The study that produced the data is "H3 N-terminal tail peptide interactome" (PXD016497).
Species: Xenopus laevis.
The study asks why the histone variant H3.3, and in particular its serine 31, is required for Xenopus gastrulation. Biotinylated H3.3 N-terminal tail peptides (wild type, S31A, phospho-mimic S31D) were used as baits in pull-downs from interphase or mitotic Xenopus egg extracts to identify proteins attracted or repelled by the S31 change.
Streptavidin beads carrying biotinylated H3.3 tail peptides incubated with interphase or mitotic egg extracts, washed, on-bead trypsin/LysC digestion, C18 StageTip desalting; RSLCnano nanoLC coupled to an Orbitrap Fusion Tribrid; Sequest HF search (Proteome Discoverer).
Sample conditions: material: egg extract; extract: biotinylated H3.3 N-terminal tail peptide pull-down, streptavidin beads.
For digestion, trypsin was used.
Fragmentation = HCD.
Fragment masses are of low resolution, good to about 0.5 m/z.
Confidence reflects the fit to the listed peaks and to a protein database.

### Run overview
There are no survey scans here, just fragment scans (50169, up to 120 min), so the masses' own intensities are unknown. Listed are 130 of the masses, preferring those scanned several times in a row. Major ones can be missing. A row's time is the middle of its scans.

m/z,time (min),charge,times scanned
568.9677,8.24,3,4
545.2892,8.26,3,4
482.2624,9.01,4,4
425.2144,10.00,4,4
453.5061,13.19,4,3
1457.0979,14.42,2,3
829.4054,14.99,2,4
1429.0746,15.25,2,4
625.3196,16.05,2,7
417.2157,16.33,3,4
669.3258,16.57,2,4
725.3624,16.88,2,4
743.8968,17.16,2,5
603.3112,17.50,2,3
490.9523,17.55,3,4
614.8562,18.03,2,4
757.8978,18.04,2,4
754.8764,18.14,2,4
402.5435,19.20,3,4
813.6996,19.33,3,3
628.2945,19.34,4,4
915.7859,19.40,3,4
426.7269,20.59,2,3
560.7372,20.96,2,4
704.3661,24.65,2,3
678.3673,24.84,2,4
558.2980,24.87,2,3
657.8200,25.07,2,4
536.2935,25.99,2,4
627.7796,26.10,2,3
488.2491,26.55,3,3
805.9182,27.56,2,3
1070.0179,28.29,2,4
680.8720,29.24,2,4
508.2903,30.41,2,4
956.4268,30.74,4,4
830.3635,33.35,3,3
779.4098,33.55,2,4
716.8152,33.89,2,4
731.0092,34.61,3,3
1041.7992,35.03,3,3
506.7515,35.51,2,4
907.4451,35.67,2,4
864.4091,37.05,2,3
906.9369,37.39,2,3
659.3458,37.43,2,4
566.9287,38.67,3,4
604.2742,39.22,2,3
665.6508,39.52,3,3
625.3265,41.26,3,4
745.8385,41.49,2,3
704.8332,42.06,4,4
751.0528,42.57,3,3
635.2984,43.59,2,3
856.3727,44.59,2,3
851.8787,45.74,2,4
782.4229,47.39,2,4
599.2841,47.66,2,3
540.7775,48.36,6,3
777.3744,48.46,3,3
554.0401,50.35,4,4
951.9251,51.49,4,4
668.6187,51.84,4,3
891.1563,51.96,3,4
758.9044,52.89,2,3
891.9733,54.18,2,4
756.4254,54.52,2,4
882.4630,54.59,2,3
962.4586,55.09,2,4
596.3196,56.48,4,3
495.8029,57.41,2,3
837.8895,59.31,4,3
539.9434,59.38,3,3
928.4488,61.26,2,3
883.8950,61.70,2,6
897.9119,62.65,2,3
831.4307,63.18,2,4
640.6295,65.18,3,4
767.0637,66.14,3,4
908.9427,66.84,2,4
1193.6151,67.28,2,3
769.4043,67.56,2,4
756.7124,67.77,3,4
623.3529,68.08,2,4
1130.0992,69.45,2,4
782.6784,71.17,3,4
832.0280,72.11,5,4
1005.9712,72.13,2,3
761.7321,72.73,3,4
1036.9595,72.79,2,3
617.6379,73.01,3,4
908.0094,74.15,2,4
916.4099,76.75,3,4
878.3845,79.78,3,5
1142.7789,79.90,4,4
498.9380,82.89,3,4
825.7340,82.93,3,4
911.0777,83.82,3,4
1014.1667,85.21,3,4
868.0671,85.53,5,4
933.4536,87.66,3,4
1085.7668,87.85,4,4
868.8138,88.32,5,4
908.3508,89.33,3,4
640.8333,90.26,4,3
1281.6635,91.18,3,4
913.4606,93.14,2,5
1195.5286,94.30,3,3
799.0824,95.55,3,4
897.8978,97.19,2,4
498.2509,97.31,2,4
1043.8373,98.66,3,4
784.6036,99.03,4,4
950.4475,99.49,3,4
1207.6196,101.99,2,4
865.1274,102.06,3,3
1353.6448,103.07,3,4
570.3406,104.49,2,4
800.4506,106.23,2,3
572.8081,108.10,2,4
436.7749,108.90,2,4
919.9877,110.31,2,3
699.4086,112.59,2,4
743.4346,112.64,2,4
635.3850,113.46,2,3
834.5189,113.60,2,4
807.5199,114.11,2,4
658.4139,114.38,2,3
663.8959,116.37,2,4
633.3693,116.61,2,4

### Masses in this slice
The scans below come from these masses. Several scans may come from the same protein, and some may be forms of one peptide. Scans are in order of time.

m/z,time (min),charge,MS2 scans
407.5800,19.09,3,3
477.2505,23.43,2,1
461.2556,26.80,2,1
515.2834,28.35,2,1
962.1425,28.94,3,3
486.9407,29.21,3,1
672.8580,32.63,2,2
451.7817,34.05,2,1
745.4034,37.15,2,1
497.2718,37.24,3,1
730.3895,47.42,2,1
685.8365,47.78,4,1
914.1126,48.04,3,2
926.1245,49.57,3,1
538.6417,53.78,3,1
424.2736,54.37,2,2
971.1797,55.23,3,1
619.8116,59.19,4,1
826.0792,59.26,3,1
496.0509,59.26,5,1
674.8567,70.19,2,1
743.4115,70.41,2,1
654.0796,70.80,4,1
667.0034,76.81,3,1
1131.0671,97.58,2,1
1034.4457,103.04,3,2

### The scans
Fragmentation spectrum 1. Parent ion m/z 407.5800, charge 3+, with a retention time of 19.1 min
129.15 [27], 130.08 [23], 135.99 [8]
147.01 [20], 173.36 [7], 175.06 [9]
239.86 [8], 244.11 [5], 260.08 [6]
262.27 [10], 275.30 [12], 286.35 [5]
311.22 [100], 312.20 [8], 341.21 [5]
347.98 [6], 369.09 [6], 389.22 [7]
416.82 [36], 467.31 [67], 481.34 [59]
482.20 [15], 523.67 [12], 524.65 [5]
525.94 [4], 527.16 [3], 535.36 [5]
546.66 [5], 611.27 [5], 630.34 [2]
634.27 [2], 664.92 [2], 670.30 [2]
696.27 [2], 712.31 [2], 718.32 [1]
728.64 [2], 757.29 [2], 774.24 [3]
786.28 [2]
Fragment assignments: y1 147.01; y2 260.08; y6(2+) 369.09; b5(2+) 286.35; b6 718.32; b8(2+) 481.34; y1-H2O 129.15; b4-NH3 467.31; y7-H2O(2+) or b7(2+) 416.82
Interpretation: KEILSFDKIK, probability 0.99
From: scaffold attachment factor B2 (safb.L, A0A1L8HWX4)

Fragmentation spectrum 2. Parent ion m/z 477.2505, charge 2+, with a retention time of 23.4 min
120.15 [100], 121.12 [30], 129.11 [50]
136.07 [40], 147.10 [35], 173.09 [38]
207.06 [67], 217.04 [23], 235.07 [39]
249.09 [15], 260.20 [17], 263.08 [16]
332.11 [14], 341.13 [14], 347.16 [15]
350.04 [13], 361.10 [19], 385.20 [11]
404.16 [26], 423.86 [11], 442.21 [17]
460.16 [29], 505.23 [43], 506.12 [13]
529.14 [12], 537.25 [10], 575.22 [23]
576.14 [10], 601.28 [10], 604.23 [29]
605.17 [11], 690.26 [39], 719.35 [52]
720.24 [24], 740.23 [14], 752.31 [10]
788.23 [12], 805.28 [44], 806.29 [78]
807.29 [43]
Fragment assignments: y1 147.10; y2 260.20; y3 347.16; y4 404.16; y5 505.23; y6 604.23; y7 719.35; y8 806.29; b2 235.07; b3 350.04; y1-H2O 129.11; b2-H2O 217.04; b3-H2O 332.11; a2 207.06; y5+i 506.12; y6+i 605.17; y7+i 720.24
Interpretation: FSDVTGSIK, probability 0.99
From: Myoferlin isoform X1 (myof.L, A0A8J0T9Y7)

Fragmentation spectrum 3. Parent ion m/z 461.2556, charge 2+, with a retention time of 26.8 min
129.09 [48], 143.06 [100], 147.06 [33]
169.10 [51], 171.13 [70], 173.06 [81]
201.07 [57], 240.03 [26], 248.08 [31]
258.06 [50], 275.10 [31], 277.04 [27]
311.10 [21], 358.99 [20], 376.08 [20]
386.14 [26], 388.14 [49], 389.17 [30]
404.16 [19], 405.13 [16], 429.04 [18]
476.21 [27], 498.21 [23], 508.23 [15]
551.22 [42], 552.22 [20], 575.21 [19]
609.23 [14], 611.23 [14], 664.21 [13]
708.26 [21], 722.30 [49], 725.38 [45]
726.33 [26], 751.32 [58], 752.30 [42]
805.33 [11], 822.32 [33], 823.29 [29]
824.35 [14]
Fragment assignments: y1 147.06; y2 275.10; y3 404.16; y4 551.22; y5 664.21; y6 751.32; y6(2+) 376.08; y7 822.32; b2 171.13; b3 258.06; y1-H2O 129.09; y3-H2O 386.14; y7-NH3 805.33; b3-H2O 240.03; a2 143.06; y4+i 552.22
Interpretation: VASLFEQK, probability 0.99
From: Myoferlin isoform X1 (myof.L, A0A8J0T9Y7)

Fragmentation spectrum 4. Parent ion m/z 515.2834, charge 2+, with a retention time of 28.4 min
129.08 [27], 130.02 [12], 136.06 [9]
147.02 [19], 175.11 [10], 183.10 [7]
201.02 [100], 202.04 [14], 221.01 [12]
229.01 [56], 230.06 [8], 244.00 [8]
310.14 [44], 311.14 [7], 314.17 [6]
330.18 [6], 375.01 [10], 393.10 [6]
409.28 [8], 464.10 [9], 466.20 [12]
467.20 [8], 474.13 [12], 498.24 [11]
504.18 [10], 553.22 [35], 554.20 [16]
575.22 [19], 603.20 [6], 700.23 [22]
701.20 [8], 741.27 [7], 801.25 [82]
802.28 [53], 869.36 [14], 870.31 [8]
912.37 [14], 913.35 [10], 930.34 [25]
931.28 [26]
Fragment assignments: none
Interpretation: unidentified

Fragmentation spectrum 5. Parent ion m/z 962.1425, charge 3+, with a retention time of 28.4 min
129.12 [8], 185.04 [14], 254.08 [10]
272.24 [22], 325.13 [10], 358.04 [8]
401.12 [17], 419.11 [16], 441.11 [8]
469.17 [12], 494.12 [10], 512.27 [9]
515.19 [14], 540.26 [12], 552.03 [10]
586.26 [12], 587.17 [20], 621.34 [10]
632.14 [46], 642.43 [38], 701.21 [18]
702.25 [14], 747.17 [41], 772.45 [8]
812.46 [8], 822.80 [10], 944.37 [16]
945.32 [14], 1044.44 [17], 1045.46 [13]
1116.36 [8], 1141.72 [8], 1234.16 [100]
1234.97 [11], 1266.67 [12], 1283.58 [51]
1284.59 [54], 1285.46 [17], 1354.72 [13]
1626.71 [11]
Fragment assignments: y6 701.21; y7 772.45; y10(2+) 494.12; y11 1044.44; y14 1283.58; y14(2+) 642.43; y15 1354.72; y19 1626.71; y28(2+) 1141.72; y30(3+) 822.80; b2 185.04; b4 419.11; y5-NH3 587.17; b3-H2O 254.08; b4-H2O 401.12; a7 632.14; y1-H2O or y2-H2O(2+) 129.12; y4-H2O or b12(2+) 515.19; y5-H2O or b14(2+) 586.26; y11+i 1045.46
Interpretation: LASM(ox)PSGGAVAAAASGGSAAPAAGGSAAPAEEKK, probability 0.90
From: Large ribosomal subunit protein P2 (rplp2.L, Q0IHG1)

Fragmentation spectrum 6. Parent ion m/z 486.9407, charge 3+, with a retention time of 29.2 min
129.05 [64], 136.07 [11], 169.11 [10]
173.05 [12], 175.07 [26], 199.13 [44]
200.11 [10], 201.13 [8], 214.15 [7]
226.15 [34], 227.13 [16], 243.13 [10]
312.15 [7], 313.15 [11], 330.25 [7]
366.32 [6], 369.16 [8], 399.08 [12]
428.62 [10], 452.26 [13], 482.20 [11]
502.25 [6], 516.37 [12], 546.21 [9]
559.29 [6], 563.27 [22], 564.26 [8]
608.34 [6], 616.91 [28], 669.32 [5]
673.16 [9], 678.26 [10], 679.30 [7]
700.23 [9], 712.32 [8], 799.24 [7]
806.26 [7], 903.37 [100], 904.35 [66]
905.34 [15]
Fragment assignments: y1 175.07; y4 563.27; y5 678.26; y6 806.26; y7 903.37; y7(2+) 452.26; y8(2+) 516.37; y10(2+) 616.91; y11(2+) 673.16; y4-NH3 546.21; a2 199.13; y7+i 904.35
Interpretation: ILSNKPQDFQIR, probability 0.99
From: Myoferlin isoform X1 (myof.L, A0A8J0T9Y7)

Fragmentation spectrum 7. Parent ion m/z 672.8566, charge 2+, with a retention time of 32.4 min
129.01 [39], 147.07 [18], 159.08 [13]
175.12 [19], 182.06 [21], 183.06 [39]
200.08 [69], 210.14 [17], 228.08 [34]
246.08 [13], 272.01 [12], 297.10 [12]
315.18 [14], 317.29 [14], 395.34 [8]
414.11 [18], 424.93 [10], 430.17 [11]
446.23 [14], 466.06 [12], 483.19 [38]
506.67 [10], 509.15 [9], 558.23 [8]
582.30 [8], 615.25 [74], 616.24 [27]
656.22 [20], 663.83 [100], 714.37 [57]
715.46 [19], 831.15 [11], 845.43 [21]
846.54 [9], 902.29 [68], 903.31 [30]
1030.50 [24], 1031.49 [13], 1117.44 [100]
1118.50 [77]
Fragment assignments: y1 175.12; y2 246.08; y3 317.29; y4 430.17; y5 558.23; y6 615.25; y7 714.37; y8 845.43; y9 902.29; y10 1030.50; y11 1117.44; b2 228.08; b3 315.18; b2-H2O 210.14; b3-H2O 297.10; b5-NH3 483.19; a2 200.08; p-H2O(2+) 663.83; y6+i 616.24; y7+i 715.46; y8+i 846.54; y9+i 903.31; y10+i 1031.49; y11+i 1118.50
Interpretation: QVSQGMVGQLAAR, probability 0.99
From: a variant or close relative of RuvB-like 2 (ruvbl2, Q9DE27)

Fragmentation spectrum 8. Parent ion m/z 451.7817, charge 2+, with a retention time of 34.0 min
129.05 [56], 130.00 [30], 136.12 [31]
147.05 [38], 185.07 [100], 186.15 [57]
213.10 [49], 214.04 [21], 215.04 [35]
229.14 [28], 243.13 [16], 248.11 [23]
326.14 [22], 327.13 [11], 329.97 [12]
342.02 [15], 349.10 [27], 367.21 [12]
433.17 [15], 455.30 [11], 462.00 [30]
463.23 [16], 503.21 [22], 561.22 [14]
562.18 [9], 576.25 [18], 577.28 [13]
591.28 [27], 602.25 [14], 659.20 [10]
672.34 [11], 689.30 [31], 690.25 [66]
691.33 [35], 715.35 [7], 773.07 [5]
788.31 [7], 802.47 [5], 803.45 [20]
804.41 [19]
Fragment assignments: y1 147.05; y2 248.11; y3 349.10; y5 591.28; y6 690.25; y7 803.45; b2 213.10; y1-H2O 129.05; y6-H2O 672.34; a2 185.07; y6+i 691.33
Interpretation: VLVELTTK, probability 0.99
From: Myoferlin isoform X1 (myof.L, A0A8J0T9Y7)

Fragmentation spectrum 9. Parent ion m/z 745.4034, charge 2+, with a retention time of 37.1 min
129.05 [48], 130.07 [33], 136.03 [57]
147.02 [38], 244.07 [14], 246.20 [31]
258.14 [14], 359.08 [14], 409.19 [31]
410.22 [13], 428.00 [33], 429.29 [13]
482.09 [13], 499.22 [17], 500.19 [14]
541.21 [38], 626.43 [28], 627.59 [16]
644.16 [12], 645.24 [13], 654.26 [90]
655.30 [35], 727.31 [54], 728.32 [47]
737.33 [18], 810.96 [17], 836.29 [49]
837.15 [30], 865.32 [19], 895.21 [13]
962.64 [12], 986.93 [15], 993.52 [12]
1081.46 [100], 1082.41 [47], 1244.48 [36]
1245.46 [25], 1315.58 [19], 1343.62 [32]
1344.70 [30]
Fragment assignments: y1 147.02; y2 246.20; y3 409.19; y7 836.29; b2 244.07; b5 541.21; b6 654.26; b8 865.32; b10 1081.46; b11 1244.48; b12 1343.62; a1 129.05; y12-H2O or a12 1315.58; p-NH3(2+) 737.33; immonium Y 136.03; b6+i 655.30; y7+i 837.15; b10+i 1082.41; b11+i 1245.46; b12+i 1344.70
Interpretation: RSPLSIPNTDYVK, probability 0.98
From: Interferon-inducible double-stranded RNA-dependent protein kinase activator A homolog A (prkra-a, Q7ZYA5) (or a close relative)

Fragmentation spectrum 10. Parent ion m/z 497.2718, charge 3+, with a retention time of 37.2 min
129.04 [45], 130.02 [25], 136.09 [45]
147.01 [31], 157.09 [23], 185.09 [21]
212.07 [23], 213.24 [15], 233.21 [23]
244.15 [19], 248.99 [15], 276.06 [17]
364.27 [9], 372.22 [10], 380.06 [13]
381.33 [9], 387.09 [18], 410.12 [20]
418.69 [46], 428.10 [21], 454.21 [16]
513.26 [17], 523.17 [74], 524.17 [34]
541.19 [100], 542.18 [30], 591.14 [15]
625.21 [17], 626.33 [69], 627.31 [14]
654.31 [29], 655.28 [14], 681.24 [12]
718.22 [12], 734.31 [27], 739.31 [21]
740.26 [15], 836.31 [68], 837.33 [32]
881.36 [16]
The same neutral mass as scan 9, at another charge and at about the same time. The peaks in common include that scan's b2, b6, y1 and y7.
Fragment assignments: y1 147.01; y4 524.17; y5 625.21; y6 739.31; y7 836.31; y7(2+) 418.69; b2 244.15; b4 454.21; b6 654.31; b5-H2O 523.17; b7-NH3 734.31; a5 513.26; a1 or y1-H2O 129.04; b5 or b10(2+) 541.19; immonium Y 136.09; b6+i 655.28; y7+i 837.33
Interpretation: RSPLSIPNTDYVK, probability 0.99
From: Interferon-inducible double-stranded RNA-dependent protein kinase activator A homolog A (prkra-a, Q7ZYA5) (or a close relative)

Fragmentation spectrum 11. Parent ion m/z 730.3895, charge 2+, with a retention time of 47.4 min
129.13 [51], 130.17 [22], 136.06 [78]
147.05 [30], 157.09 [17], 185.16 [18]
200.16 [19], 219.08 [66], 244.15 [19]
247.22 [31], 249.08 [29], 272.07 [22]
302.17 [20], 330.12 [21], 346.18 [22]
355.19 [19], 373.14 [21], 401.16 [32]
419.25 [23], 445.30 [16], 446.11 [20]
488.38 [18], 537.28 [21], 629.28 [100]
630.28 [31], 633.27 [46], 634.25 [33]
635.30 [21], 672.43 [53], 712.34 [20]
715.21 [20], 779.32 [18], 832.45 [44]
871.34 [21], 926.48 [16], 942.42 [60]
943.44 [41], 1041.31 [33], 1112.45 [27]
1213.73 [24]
Fragment assignments: y1 147.05; y3 346.18; y5 629.28; y7 871.34; y8 942.42; y9 1041.31; y10 1112.45; y11 1213.73; b2 247.22; b4 419.25; y1-H2O 129.13; b3-H2O 330.12; b4-H2O 401.16; a2 219.08; y5+i 630.28; y8+i 943.44
Interpretation: VFTAVANQPWAQK, probability 0.99
From: 26S proteasome non-ATPase regulatory subunit 5 (XELAEV_18038342mg, A0A974C5H0)

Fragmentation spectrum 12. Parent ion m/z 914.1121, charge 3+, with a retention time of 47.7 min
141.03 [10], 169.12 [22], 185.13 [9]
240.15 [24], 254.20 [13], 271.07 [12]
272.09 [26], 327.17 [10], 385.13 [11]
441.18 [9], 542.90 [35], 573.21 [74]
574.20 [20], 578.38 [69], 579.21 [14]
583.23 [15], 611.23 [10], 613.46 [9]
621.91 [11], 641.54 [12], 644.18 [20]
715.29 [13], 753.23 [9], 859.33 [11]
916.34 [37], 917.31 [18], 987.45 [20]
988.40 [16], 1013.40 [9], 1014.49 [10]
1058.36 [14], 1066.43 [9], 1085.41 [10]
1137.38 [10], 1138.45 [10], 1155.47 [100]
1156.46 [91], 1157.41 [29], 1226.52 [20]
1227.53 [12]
Fragment assignments: y5 573.21; y7 715.29; y9 859.33; y10 916.34; y11 987.45; y12 1058.36; y14 1226.52; b2 185.13; b3 272.09; b13(2+) 542.90; b15(2+) 621.91; y13-NH3 1138.45; b4-H2O 385.13; b13-H2O 1066.43; y13(2+) or b14(2+) 578.38; b7 or y6 644.18; b12 or b26(2+) 1013.40; y13-H2O or b14-H2O 1137.38; y13 or b14 1155.47; y5+i 574.20; y10+i 917.31; y11+i 988.40; y14+i 1227.53
Interpretation: LASMPSGGAVAAAASGGSAAPAAGGSAAPAEEK, probability 0.90
From: Large ribosomal subunit protein P2 (rplp2.L, Q0IHG1)

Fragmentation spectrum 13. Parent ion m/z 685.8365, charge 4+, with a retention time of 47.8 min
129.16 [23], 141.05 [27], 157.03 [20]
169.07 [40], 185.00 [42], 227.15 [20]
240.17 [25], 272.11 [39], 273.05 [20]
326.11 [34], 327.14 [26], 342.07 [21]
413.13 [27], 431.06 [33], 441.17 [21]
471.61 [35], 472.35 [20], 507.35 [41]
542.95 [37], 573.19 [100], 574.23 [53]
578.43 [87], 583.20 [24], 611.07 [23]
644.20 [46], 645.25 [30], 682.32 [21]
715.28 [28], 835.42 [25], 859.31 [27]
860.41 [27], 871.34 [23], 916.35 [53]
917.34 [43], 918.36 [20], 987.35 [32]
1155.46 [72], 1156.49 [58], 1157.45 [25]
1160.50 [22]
Same neutral mass as scan 12, at another charge and at about the same time. The peaks in common include that scan's b2, b3, y5, y7, y9, y10 and y11.
Fragment assignments: y5 573.19; y7 715.28; y9 859.31; y10 916.35; y11 987.35; b2 185.00; b3 272.11; b10 871.34; b12(2+) 507.35; y29-H2O(2+) 1160.50; a2 157.03; y13(2+) or b14(2+) 578.43; y6 or b7 644.20; y13 or b14 1155.46
Interpretation: LASMPSGGAVAAAASGGSAAPAAGGSAAPAEEK, probability 0.90
From: Large ribosomal subunit protein P2 (rplp2.L, Q0IHG1)

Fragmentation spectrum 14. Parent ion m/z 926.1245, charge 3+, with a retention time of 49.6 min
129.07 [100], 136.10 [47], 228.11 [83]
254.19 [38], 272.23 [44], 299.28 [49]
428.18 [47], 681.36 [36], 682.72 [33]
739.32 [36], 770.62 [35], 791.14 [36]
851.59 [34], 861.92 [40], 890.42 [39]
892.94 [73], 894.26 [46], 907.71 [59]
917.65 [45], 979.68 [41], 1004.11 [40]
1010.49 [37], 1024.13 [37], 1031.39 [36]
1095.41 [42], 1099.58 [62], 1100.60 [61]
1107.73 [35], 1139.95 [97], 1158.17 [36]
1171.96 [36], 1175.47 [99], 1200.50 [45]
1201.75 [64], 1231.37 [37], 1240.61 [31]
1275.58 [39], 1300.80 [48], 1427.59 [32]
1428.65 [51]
Fragment assignments: y9 1099.58; y10 1200.50; y12 1427.59; y20(2+) 1139.95; y21(2+) 1175.47; y23(2+) 1275.58; b3 228.11; b4 299.28; b5 428.18; b15(2+) 739.32; a2 129.07; immonium Y 136.10
Interpretation: GVAAEAGSGQMNYIQVTPQEKEAIER, probability 0.90
From: UV excision repair protein RAD23 (rad23b.S, Q7ZT10)

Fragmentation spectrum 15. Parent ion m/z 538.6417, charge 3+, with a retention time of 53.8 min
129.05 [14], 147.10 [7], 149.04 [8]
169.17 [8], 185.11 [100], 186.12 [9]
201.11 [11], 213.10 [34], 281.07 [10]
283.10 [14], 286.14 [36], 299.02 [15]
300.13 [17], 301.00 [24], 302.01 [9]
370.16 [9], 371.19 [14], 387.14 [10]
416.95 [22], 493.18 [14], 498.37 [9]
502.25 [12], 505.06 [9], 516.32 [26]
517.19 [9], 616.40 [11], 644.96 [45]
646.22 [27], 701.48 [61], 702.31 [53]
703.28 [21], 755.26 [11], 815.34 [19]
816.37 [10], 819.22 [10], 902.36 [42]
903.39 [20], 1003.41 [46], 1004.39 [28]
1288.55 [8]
Fragment assignments: y1 147.10; y5 516.32; y7 702.31; y8 815.34; y9 902.36; y10 1003.41; y10(2+) 502.25; y12(2+) 616.40; y13 1288.55; y13(2+) 644.96; y14(2+) 701.48; b2 213.10; y10-H2O(2+) 493.18; a2 185.11; y5+i 517.19; y7+i 703.28; y8+i 816.37; y9+i 903.39; y10+i 1004.39
Interpretation: LVIGDITSLGEGPSKK, probability 0.99
From: Interferon-inducible double-stranded RNA-dependent protein kinase activator A homolog A (prkra-a, Q7ZYA5) (or a close relative)

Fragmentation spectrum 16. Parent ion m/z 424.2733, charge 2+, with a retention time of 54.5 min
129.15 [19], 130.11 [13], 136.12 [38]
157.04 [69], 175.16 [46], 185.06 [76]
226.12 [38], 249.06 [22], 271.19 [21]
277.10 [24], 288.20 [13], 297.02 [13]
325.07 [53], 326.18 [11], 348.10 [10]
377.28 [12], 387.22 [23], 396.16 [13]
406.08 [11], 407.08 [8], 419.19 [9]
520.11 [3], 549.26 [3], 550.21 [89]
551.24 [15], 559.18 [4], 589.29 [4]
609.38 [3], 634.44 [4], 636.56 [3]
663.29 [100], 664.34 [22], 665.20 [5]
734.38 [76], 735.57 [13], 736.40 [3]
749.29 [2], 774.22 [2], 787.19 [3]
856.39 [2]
Fragment assignments: y1 175.16; y2 288.20; y3 387.22; y4 550.21; y5 663.29; y6 734.38; b2 185.06; y2-NH3 271.19; a2 157.04; immonium Y 136.12; y4+i 551.24; y5+i 664.34; y6+i 735.57
Interpretation: LALYVLR, probability 0.99
From: Myoferlin isoform X1 (myof.L, A0A8J0T9Y7)

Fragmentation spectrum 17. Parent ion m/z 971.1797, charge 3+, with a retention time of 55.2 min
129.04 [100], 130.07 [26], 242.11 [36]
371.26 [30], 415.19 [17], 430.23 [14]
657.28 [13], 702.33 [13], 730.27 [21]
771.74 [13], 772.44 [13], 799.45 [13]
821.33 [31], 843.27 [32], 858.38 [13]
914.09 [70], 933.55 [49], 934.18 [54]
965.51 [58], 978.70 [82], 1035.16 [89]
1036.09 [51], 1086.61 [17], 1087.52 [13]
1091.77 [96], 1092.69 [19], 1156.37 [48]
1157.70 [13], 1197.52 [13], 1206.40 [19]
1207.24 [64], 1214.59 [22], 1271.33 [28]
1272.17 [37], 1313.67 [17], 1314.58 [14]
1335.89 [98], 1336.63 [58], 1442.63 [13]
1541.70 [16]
Fragment assignments: y8 702.33; y9 858.38; y9(2+) 430.23; y11 1086.61; y12 1214.59; y13 1313.67; y13(2+) 657.28; y14 1442.63; y15 1541.70; y15(2+) 771.74; y16(2+) 821.33; y18(2+) 914.09; y19(2+) 978.70; y20(2+) 1035.16; y21(2+) 1091.77; y22(2+) 1156.37; y23(2+) 1206.40; y24(2+) 1271.33; y25(2+) 1335.89; y26(3+) 933.55; b2 242.11; b3 371.26; b6 730.27; b7 843.27; y1-H2O 129.04; y5-H2O 415.19; y12-NH3 or y23-H2O(2+) 1197.52; p-H2O(3+) 965.51; y11+i 1087.52; y13+i 1314.58
Interpretation: IKEETEIIEGEVVEVQIDRPATGTGAK, probability 0.99
From: RuvB-like 2 (ruvbl2, Q9DE27)

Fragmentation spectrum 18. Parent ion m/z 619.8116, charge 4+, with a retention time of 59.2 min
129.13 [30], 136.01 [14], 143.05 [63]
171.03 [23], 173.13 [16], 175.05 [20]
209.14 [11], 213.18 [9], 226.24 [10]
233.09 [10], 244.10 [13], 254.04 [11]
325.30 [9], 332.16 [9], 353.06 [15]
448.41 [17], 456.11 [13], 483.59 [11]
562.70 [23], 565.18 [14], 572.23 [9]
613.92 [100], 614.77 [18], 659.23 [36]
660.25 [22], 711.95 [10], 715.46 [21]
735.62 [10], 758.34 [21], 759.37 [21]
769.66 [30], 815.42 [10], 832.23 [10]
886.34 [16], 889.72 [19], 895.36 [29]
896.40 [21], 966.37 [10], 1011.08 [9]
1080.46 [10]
Fragment assignments: y1 175.05; y3(2+) 213.18; y4 572.23; y5 659.23; y6 758.34; y7 895.36; y8 966.37; y9(2+) 565.18; y10(2+) 613.92; y14(2+) 832.23; y15(2+) 889.72; y17(2+) 1011.08; y18(3+) 711.95; y19(3+) 735.62; y20(3+) 769.66; b2 171.03; b5 456.11; b3-H2O 254.04; a2 143.05; a3 244.10; immonium Y 136.01; y7+i 896.40
Interpretation: GLTALDKDSFSDPYAHVSFLHR, probability 0.99
From: Myoferlin isoform X1 (myof.L, A0A8J0T9Y7)

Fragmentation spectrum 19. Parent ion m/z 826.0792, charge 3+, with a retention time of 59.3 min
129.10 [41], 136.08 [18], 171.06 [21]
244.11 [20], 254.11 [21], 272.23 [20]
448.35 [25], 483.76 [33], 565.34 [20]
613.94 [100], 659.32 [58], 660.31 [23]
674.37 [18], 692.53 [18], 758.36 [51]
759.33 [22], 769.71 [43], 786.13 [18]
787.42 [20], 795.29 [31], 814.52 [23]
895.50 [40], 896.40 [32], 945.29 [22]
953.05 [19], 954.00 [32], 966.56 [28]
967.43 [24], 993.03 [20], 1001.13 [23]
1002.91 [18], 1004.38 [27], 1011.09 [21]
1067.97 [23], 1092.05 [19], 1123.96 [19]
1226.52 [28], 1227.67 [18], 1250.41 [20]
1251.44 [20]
Same neutral mass as scan 18, at another charge and at about the same time. Recurring here: that scan's y5, y6, y7, y8, y9(2+), y10(2+), y17(2+) and y20(3+).
Fragment assignments: y5 659.32; y6 758.36; y7 895.50; y8 966.56; y8(2+) 483.76; y9(2+) 565.34; y10 1226.52; y10(2+) 613.94; y17(2+) 1011.09; y18(2+) 1067.97; y20(3+) 769.71; b2 171.06; b3 272.23; b8 814.52; b12 1250.41; b18(2+) 953.05; b3-H2O 254.11; a3 244.11; y7(2+) or y11(3+) 448.35; b13(2+) or y17(3+) 674.37; immonium Y 136.08; y5+i 660.31; y6+i 759.33; y10+i 1227.67; b12+i 1251.44
Interpretation: GLTALDKDSFSDPYAHVSFLHR, probability 0.99
From: Myoferlin isoform X1 (myof.L, A0A8J0T9Y7)

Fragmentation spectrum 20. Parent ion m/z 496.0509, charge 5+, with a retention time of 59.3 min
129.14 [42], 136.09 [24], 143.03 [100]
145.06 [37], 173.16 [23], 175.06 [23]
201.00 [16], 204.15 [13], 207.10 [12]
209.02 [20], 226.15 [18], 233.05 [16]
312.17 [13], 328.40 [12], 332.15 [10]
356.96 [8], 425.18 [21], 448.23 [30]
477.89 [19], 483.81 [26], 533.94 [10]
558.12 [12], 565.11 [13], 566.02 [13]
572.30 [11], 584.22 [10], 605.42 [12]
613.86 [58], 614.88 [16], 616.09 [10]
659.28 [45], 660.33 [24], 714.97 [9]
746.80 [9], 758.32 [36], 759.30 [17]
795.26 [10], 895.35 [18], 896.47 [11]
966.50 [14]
Same neutral mass as scan 18, at another charge and at about the same time. Shared peaks include that scan's y1, y4, y5, y6, y7, y8 and y10(2+).
Fragment assignments: y1 175.06; y2 312.17; y3 425.18; y4 572.30; y5 659.28; y6 758.32; y7 895.35; y8 966.50; y8(2+) 483.81; y10(2+) 613.86; y12(2+) 714.97; b14-H2O(2+) 746.80; a2 143.03; y7(2+) or y11(3+) 448.23; immonium Y 136.09; y5+i 660.33; y6+i 759.30; y7+i 896.47
Interpretation: GLTALDKDSFSDPYAHVSFLHR, probability 0.99
From: Myoferlin isoform X1 (myof.L, A0A8J0T9Y7)

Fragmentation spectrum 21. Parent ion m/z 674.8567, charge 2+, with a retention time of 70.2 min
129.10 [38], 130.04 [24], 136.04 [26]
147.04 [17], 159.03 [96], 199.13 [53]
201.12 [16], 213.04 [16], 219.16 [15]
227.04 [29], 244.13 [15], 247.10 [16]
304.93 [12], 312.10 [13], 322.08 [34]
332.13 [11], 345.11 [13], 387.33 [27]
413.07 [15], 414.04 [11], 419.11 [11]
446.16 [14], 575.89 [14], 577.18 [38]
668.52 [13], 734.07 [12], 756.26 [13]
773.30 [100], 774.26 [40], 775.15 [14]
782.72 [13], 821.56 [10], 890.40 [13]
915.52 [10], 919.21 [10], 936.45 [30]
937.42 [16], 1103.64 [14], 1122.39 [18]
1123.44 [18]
Fragment assignments: y1 147.04; y3 332.13; y4 446.16; y5 577.18; y7 773.30; y7(2+) 387.33; y8 936.45; y9 1122.39; b2 227.04; b3 413.07; y1-H2O 129.10; y2-NH3 244.13; y7-NH3 756.26; a2 199.13; immonium Y 136.04; immonium W 159.03; y7+i 774.26; y8+i 937.42
Interpretation: LLWYPVMNANK, probability 0.99
From: Myoferlin isoform X1 (myof.L, A0A8J0T9Y7)

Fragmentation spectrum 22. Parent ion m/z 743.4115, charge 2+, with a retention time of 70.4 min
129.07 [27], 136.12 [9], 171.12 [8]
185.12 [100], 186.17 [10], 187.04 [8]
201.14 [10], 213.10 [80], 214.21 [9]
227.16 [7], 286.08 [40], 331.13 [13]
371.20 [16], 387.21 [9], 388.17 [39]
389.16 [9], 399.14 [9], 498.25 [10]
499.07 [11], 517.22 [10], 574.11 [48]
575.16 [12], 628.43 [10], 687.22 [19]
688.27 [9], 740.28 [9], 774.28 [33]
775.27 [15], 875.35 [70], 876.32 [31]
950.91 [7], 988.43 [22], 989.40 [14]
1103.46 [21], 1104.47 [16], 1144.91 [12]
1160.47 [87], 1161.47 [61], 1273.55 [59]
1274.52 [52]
Against scan 15, the neutral mass is about 128.09 Da lighter. The peaks in common include that scan's b2. Moved by the same mass: scan 15's y5 to 388.17 (y4 here), y7 to 574.11 (y6 here), y8 to 687.22 (y7 here), y9 to 774.28 (y8 here), y10 to 875.35 (y9 here).
Fragment assignments: y3 331.13; y4 388.17; y5 517.22; y6 574.11; y7 687.22; y8 774.28; y9 875.35; y10 988.43; y11 1103.46; y12 1160.47; y13 1273.55; b2 213.10; b5 498.25; y1-H2O 129.07; y4-NH3 371.20; y5-H2O 499.07; y13-H2O(2+) 628.43; a2 185.12; y4+i 389.16; y6+i 575.16; y7+i 688.27; y8+i 775.27; y9+i 876.32; y10+i 989.40; y11+i 1104.47; y12+i 1161.47; y13+i 1274.52
Interpretation: LVIGDITSLGEGPSK, probability 0.99
From: Interferon-inducible double-stranded RNA-dependent protein kinase activator A homolog A (prkra-a, Q7ZYA5) (or a close relative)

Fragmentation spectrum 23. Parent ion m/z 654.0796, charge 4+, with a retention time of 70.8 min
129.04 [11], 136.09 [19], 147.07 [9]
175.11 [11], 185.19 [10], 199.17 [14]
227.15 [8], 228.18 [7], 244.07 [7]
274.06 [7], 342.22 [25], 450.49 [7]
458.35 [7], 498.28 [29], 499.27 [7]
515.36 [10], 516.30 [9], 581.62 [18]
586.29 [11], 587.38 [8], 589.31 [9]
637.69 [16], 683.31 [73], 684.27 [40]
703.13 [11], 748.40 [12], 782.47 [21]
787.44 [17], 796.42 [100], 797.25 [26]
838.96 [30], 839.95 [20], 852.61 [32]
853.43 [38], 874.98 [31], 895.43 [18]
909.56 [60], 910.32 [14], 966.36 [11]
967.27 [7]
Fragment assignments: y1 175.11; y4 458.35; y5 515.36; y6 586.29; y7 683.31; y8 796.42; y9 909.56; b9(2+) 581.62; b14(2+) 852.61; b16(2+) 966.36; y5-NH3 498.28; b13-H2O(2+) 787.44; a1 129.04; a2 244.07; y7(2+) or y3-NH3 342.22; y5-NH3+i 499.27; y7+i 684.27; y8+i 797.25
Interpretation: RDREMEDDDVESNLLLPAGVALR, probability 0.90
From: Myoferlin isoform X1 (myof.L, A0A8J0T9Y7)

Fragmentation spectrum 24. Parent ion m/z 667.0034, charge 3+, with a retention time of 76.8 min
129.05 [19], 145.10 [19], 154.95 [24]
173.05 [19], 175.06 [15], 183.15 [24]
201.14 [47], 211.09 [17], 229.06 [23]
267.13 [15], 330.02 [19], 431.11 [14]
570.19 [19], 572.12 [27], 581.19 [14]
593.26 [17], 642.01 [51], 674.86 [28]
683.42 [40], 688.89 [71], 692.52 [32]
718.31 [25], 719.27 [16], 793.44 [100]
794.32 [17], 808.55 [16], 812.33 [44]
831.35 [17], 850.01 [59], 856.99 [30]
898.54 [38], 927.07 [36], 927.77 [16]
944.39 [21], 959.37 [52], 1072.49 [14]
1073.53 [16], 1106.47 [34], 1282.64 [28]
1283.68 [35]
Fragment assignments: y5 581.19; y6 718.31; y7 831.35; y8 944.39; y9 1072.49; y10(2+) 593.26; y11 1282.64; y11(2+) 642.01; y12(2+) 692.52; y14(2+) 808.55; y15(2+) 856.99; b2 173.05; b17(2+) 927.07; y1-H2O 129.05; y12-H2O(2+) 683.42; b2-H2O 154.95; a2 145.10
Interpretation: ATNPCETPIQLLHEFGTK, probability 0.99
From: Interferon-inducible double-stranded RNA-dependent protein kinase activator A homolog A (prkra-a, Q7ZYA5) (or a close relative)

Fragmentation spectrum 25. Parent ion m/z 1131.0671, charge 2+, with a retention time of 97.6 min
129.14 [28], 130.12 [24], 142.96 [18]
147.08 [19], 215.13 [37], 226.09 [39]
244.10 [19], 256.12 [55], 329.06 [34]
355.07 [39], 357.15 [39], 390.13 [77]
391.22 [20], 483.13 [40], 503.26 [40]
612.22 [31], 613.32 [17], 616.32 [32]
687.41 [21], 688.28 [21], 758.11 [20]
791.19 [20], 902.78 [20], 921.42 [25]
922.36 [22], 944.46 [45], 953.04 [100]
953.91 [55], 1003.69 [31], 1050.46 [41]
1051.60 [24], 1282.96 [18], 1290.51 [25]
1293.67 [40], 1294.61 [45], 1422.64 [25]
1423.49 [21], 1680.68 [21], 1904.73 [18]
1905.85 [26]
Fragment assignments: y1 147.08; y3 390.13; y4 503.26; y5 616.32; y6 687.41; y8 921.42; y9 1050.46; y11 1293.67; y12 1422.64; y16 1904.73; y16(2+) 953.04; y17(2+) 1003.69; b2 142.96; b3 256.12; b4 357.15; y1-H2O 129.14; y3+i 391.22; y9+i 1051.60; y12+i 1423.49; y16+i 1905.85
Interpretation: AALTPQEQEGWEYAALIGWK, probability 0.99
From: Myoferlin isoform X1 (myof.L, A0A8J0T9Y7)

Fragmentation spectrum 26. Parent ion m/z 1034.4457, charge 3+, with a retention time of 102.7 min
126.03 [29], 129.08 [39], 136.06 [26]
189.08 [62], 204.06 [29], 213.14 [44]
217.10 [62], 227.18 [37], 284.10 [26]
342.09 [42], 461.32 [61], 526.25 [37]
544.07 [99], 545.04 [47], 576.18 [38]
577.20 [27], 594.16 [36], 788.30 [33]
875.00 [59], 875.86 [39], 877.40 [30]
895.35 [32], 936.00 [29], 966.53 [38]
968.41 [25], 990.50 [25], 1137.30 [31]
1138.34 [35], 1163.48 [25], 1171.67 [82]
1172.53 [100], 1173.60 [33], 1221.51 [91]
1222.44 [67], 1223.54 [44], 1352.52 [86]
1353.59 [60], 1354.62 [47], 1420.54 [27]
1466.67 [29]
Fragment assignments: none
Interpretation: unassigned

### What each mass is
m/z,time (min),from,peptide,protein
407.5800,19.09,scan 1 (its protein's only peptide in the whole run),KEILSFDKIK,safb.L (rests on one peptide)
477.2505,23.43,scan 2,FSDVTGSIK,myof.L
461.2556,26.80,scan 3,VASLFEQK,myof.L
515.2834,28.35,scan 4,not assigned,-
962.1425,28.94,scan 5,LASM(ox)PSGGAVAAAASGGSAAPAAGGSAAPAEEKK,rplp2.L
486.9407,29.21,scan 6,ILSNKPQDFQIR,myof.L
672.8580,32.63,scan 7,QVSQGMVGQLAAR,a variant or close relative of ruvbl2
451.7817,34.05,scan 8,VLVELTTK,myof.L
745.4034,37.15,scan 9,RSPLSIPNTDYVK,prkra-a (or a close relative)
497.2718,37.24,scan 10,RSPLSIPNTDYVK,prkra-a (or a close relative)
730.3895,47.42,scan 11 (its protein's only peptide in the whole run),VFTAVANQPWAQK,26S proteasome non-ATPase regulatory subunit 5 (A0A974C5H0) (rests on one peptide)
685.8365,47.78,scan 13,LASMPSGGAVAAAASGGSAAPAAGGSAAPAEEK,rplp2.L
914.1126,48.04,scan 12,LASMPSGGAVAAAASGGSAAPAAGGSAAPAEEK,rplp2.L
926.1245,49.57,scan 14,GVAAEAGSGQMNYIQVTPQEKEAIER,rad23b.S
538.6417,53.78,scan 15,LVIGDITSLGEGPSKK,prkra-a (or a close relative)
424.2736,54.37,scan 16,LALYVLR,myof.L
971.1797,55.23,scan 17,IKEETEIIEGEVVEVQIDRPATGTGAK,ruvbl2
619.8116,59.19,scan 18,GLTALDKDSFSDPYAHVSFLHR,myof.L
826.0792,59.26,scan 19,GLTALDKDSFSDPYAHVSFLHR,myof.L
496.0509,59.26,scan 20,GLTALDKDSFSDPYAHVSFLHR,myof.L
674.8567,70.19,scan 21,LLWYPVMNANK,myof.L
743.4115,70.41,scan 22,LVIGDITSLGEGPSK,prkra-a (or a close relative)
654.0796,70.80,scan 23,RDREMEDDDVESNLLLPAGVALR,myof.L
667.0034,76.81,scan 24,ATNPCETPIQLLHEFGTK,prkra-a (or a close relative)
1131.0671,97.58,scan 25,AALTPQEQEGWEYAALIGWK,myof.L
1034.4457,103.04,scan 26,not assigned,-

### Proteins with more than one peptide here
- Scans 2, 3, 6, 8, 16, 18, 19, 20, 21, 23 and 25: 9 peptides of Myoferlin isoform X1 (myof.L, A0A8J0T9Y7). These scans cover residues 190-201, 333-355, 539-546, 886-894, 1040-1059, 1147-1168, 1245-1255, 1757-1763 and 1962-1969 of its 2086 residues.
- Scans 5, 12 and 13: 2 peptides of Large ribosomal subunit protein P2 (rplp2.L, Q0IHG1). These scans cover residues 62-95 of its 115 residues.
- Scans 7 and 17: 2 peptides of RuvB-like 2 (ruvbl2, Q9DE27) or of its close relatives.
- Scans 9, 10, 15, 22 and 24: 4 peptides of Interferon-inducible double-stranded RNA-dependent protein kinase activator A homolog A (prkra-a, Q7ZYA5). These scans cover residues 25-42, 67-82 and 227-239 of its 309 residues. Each could also come from a close relative.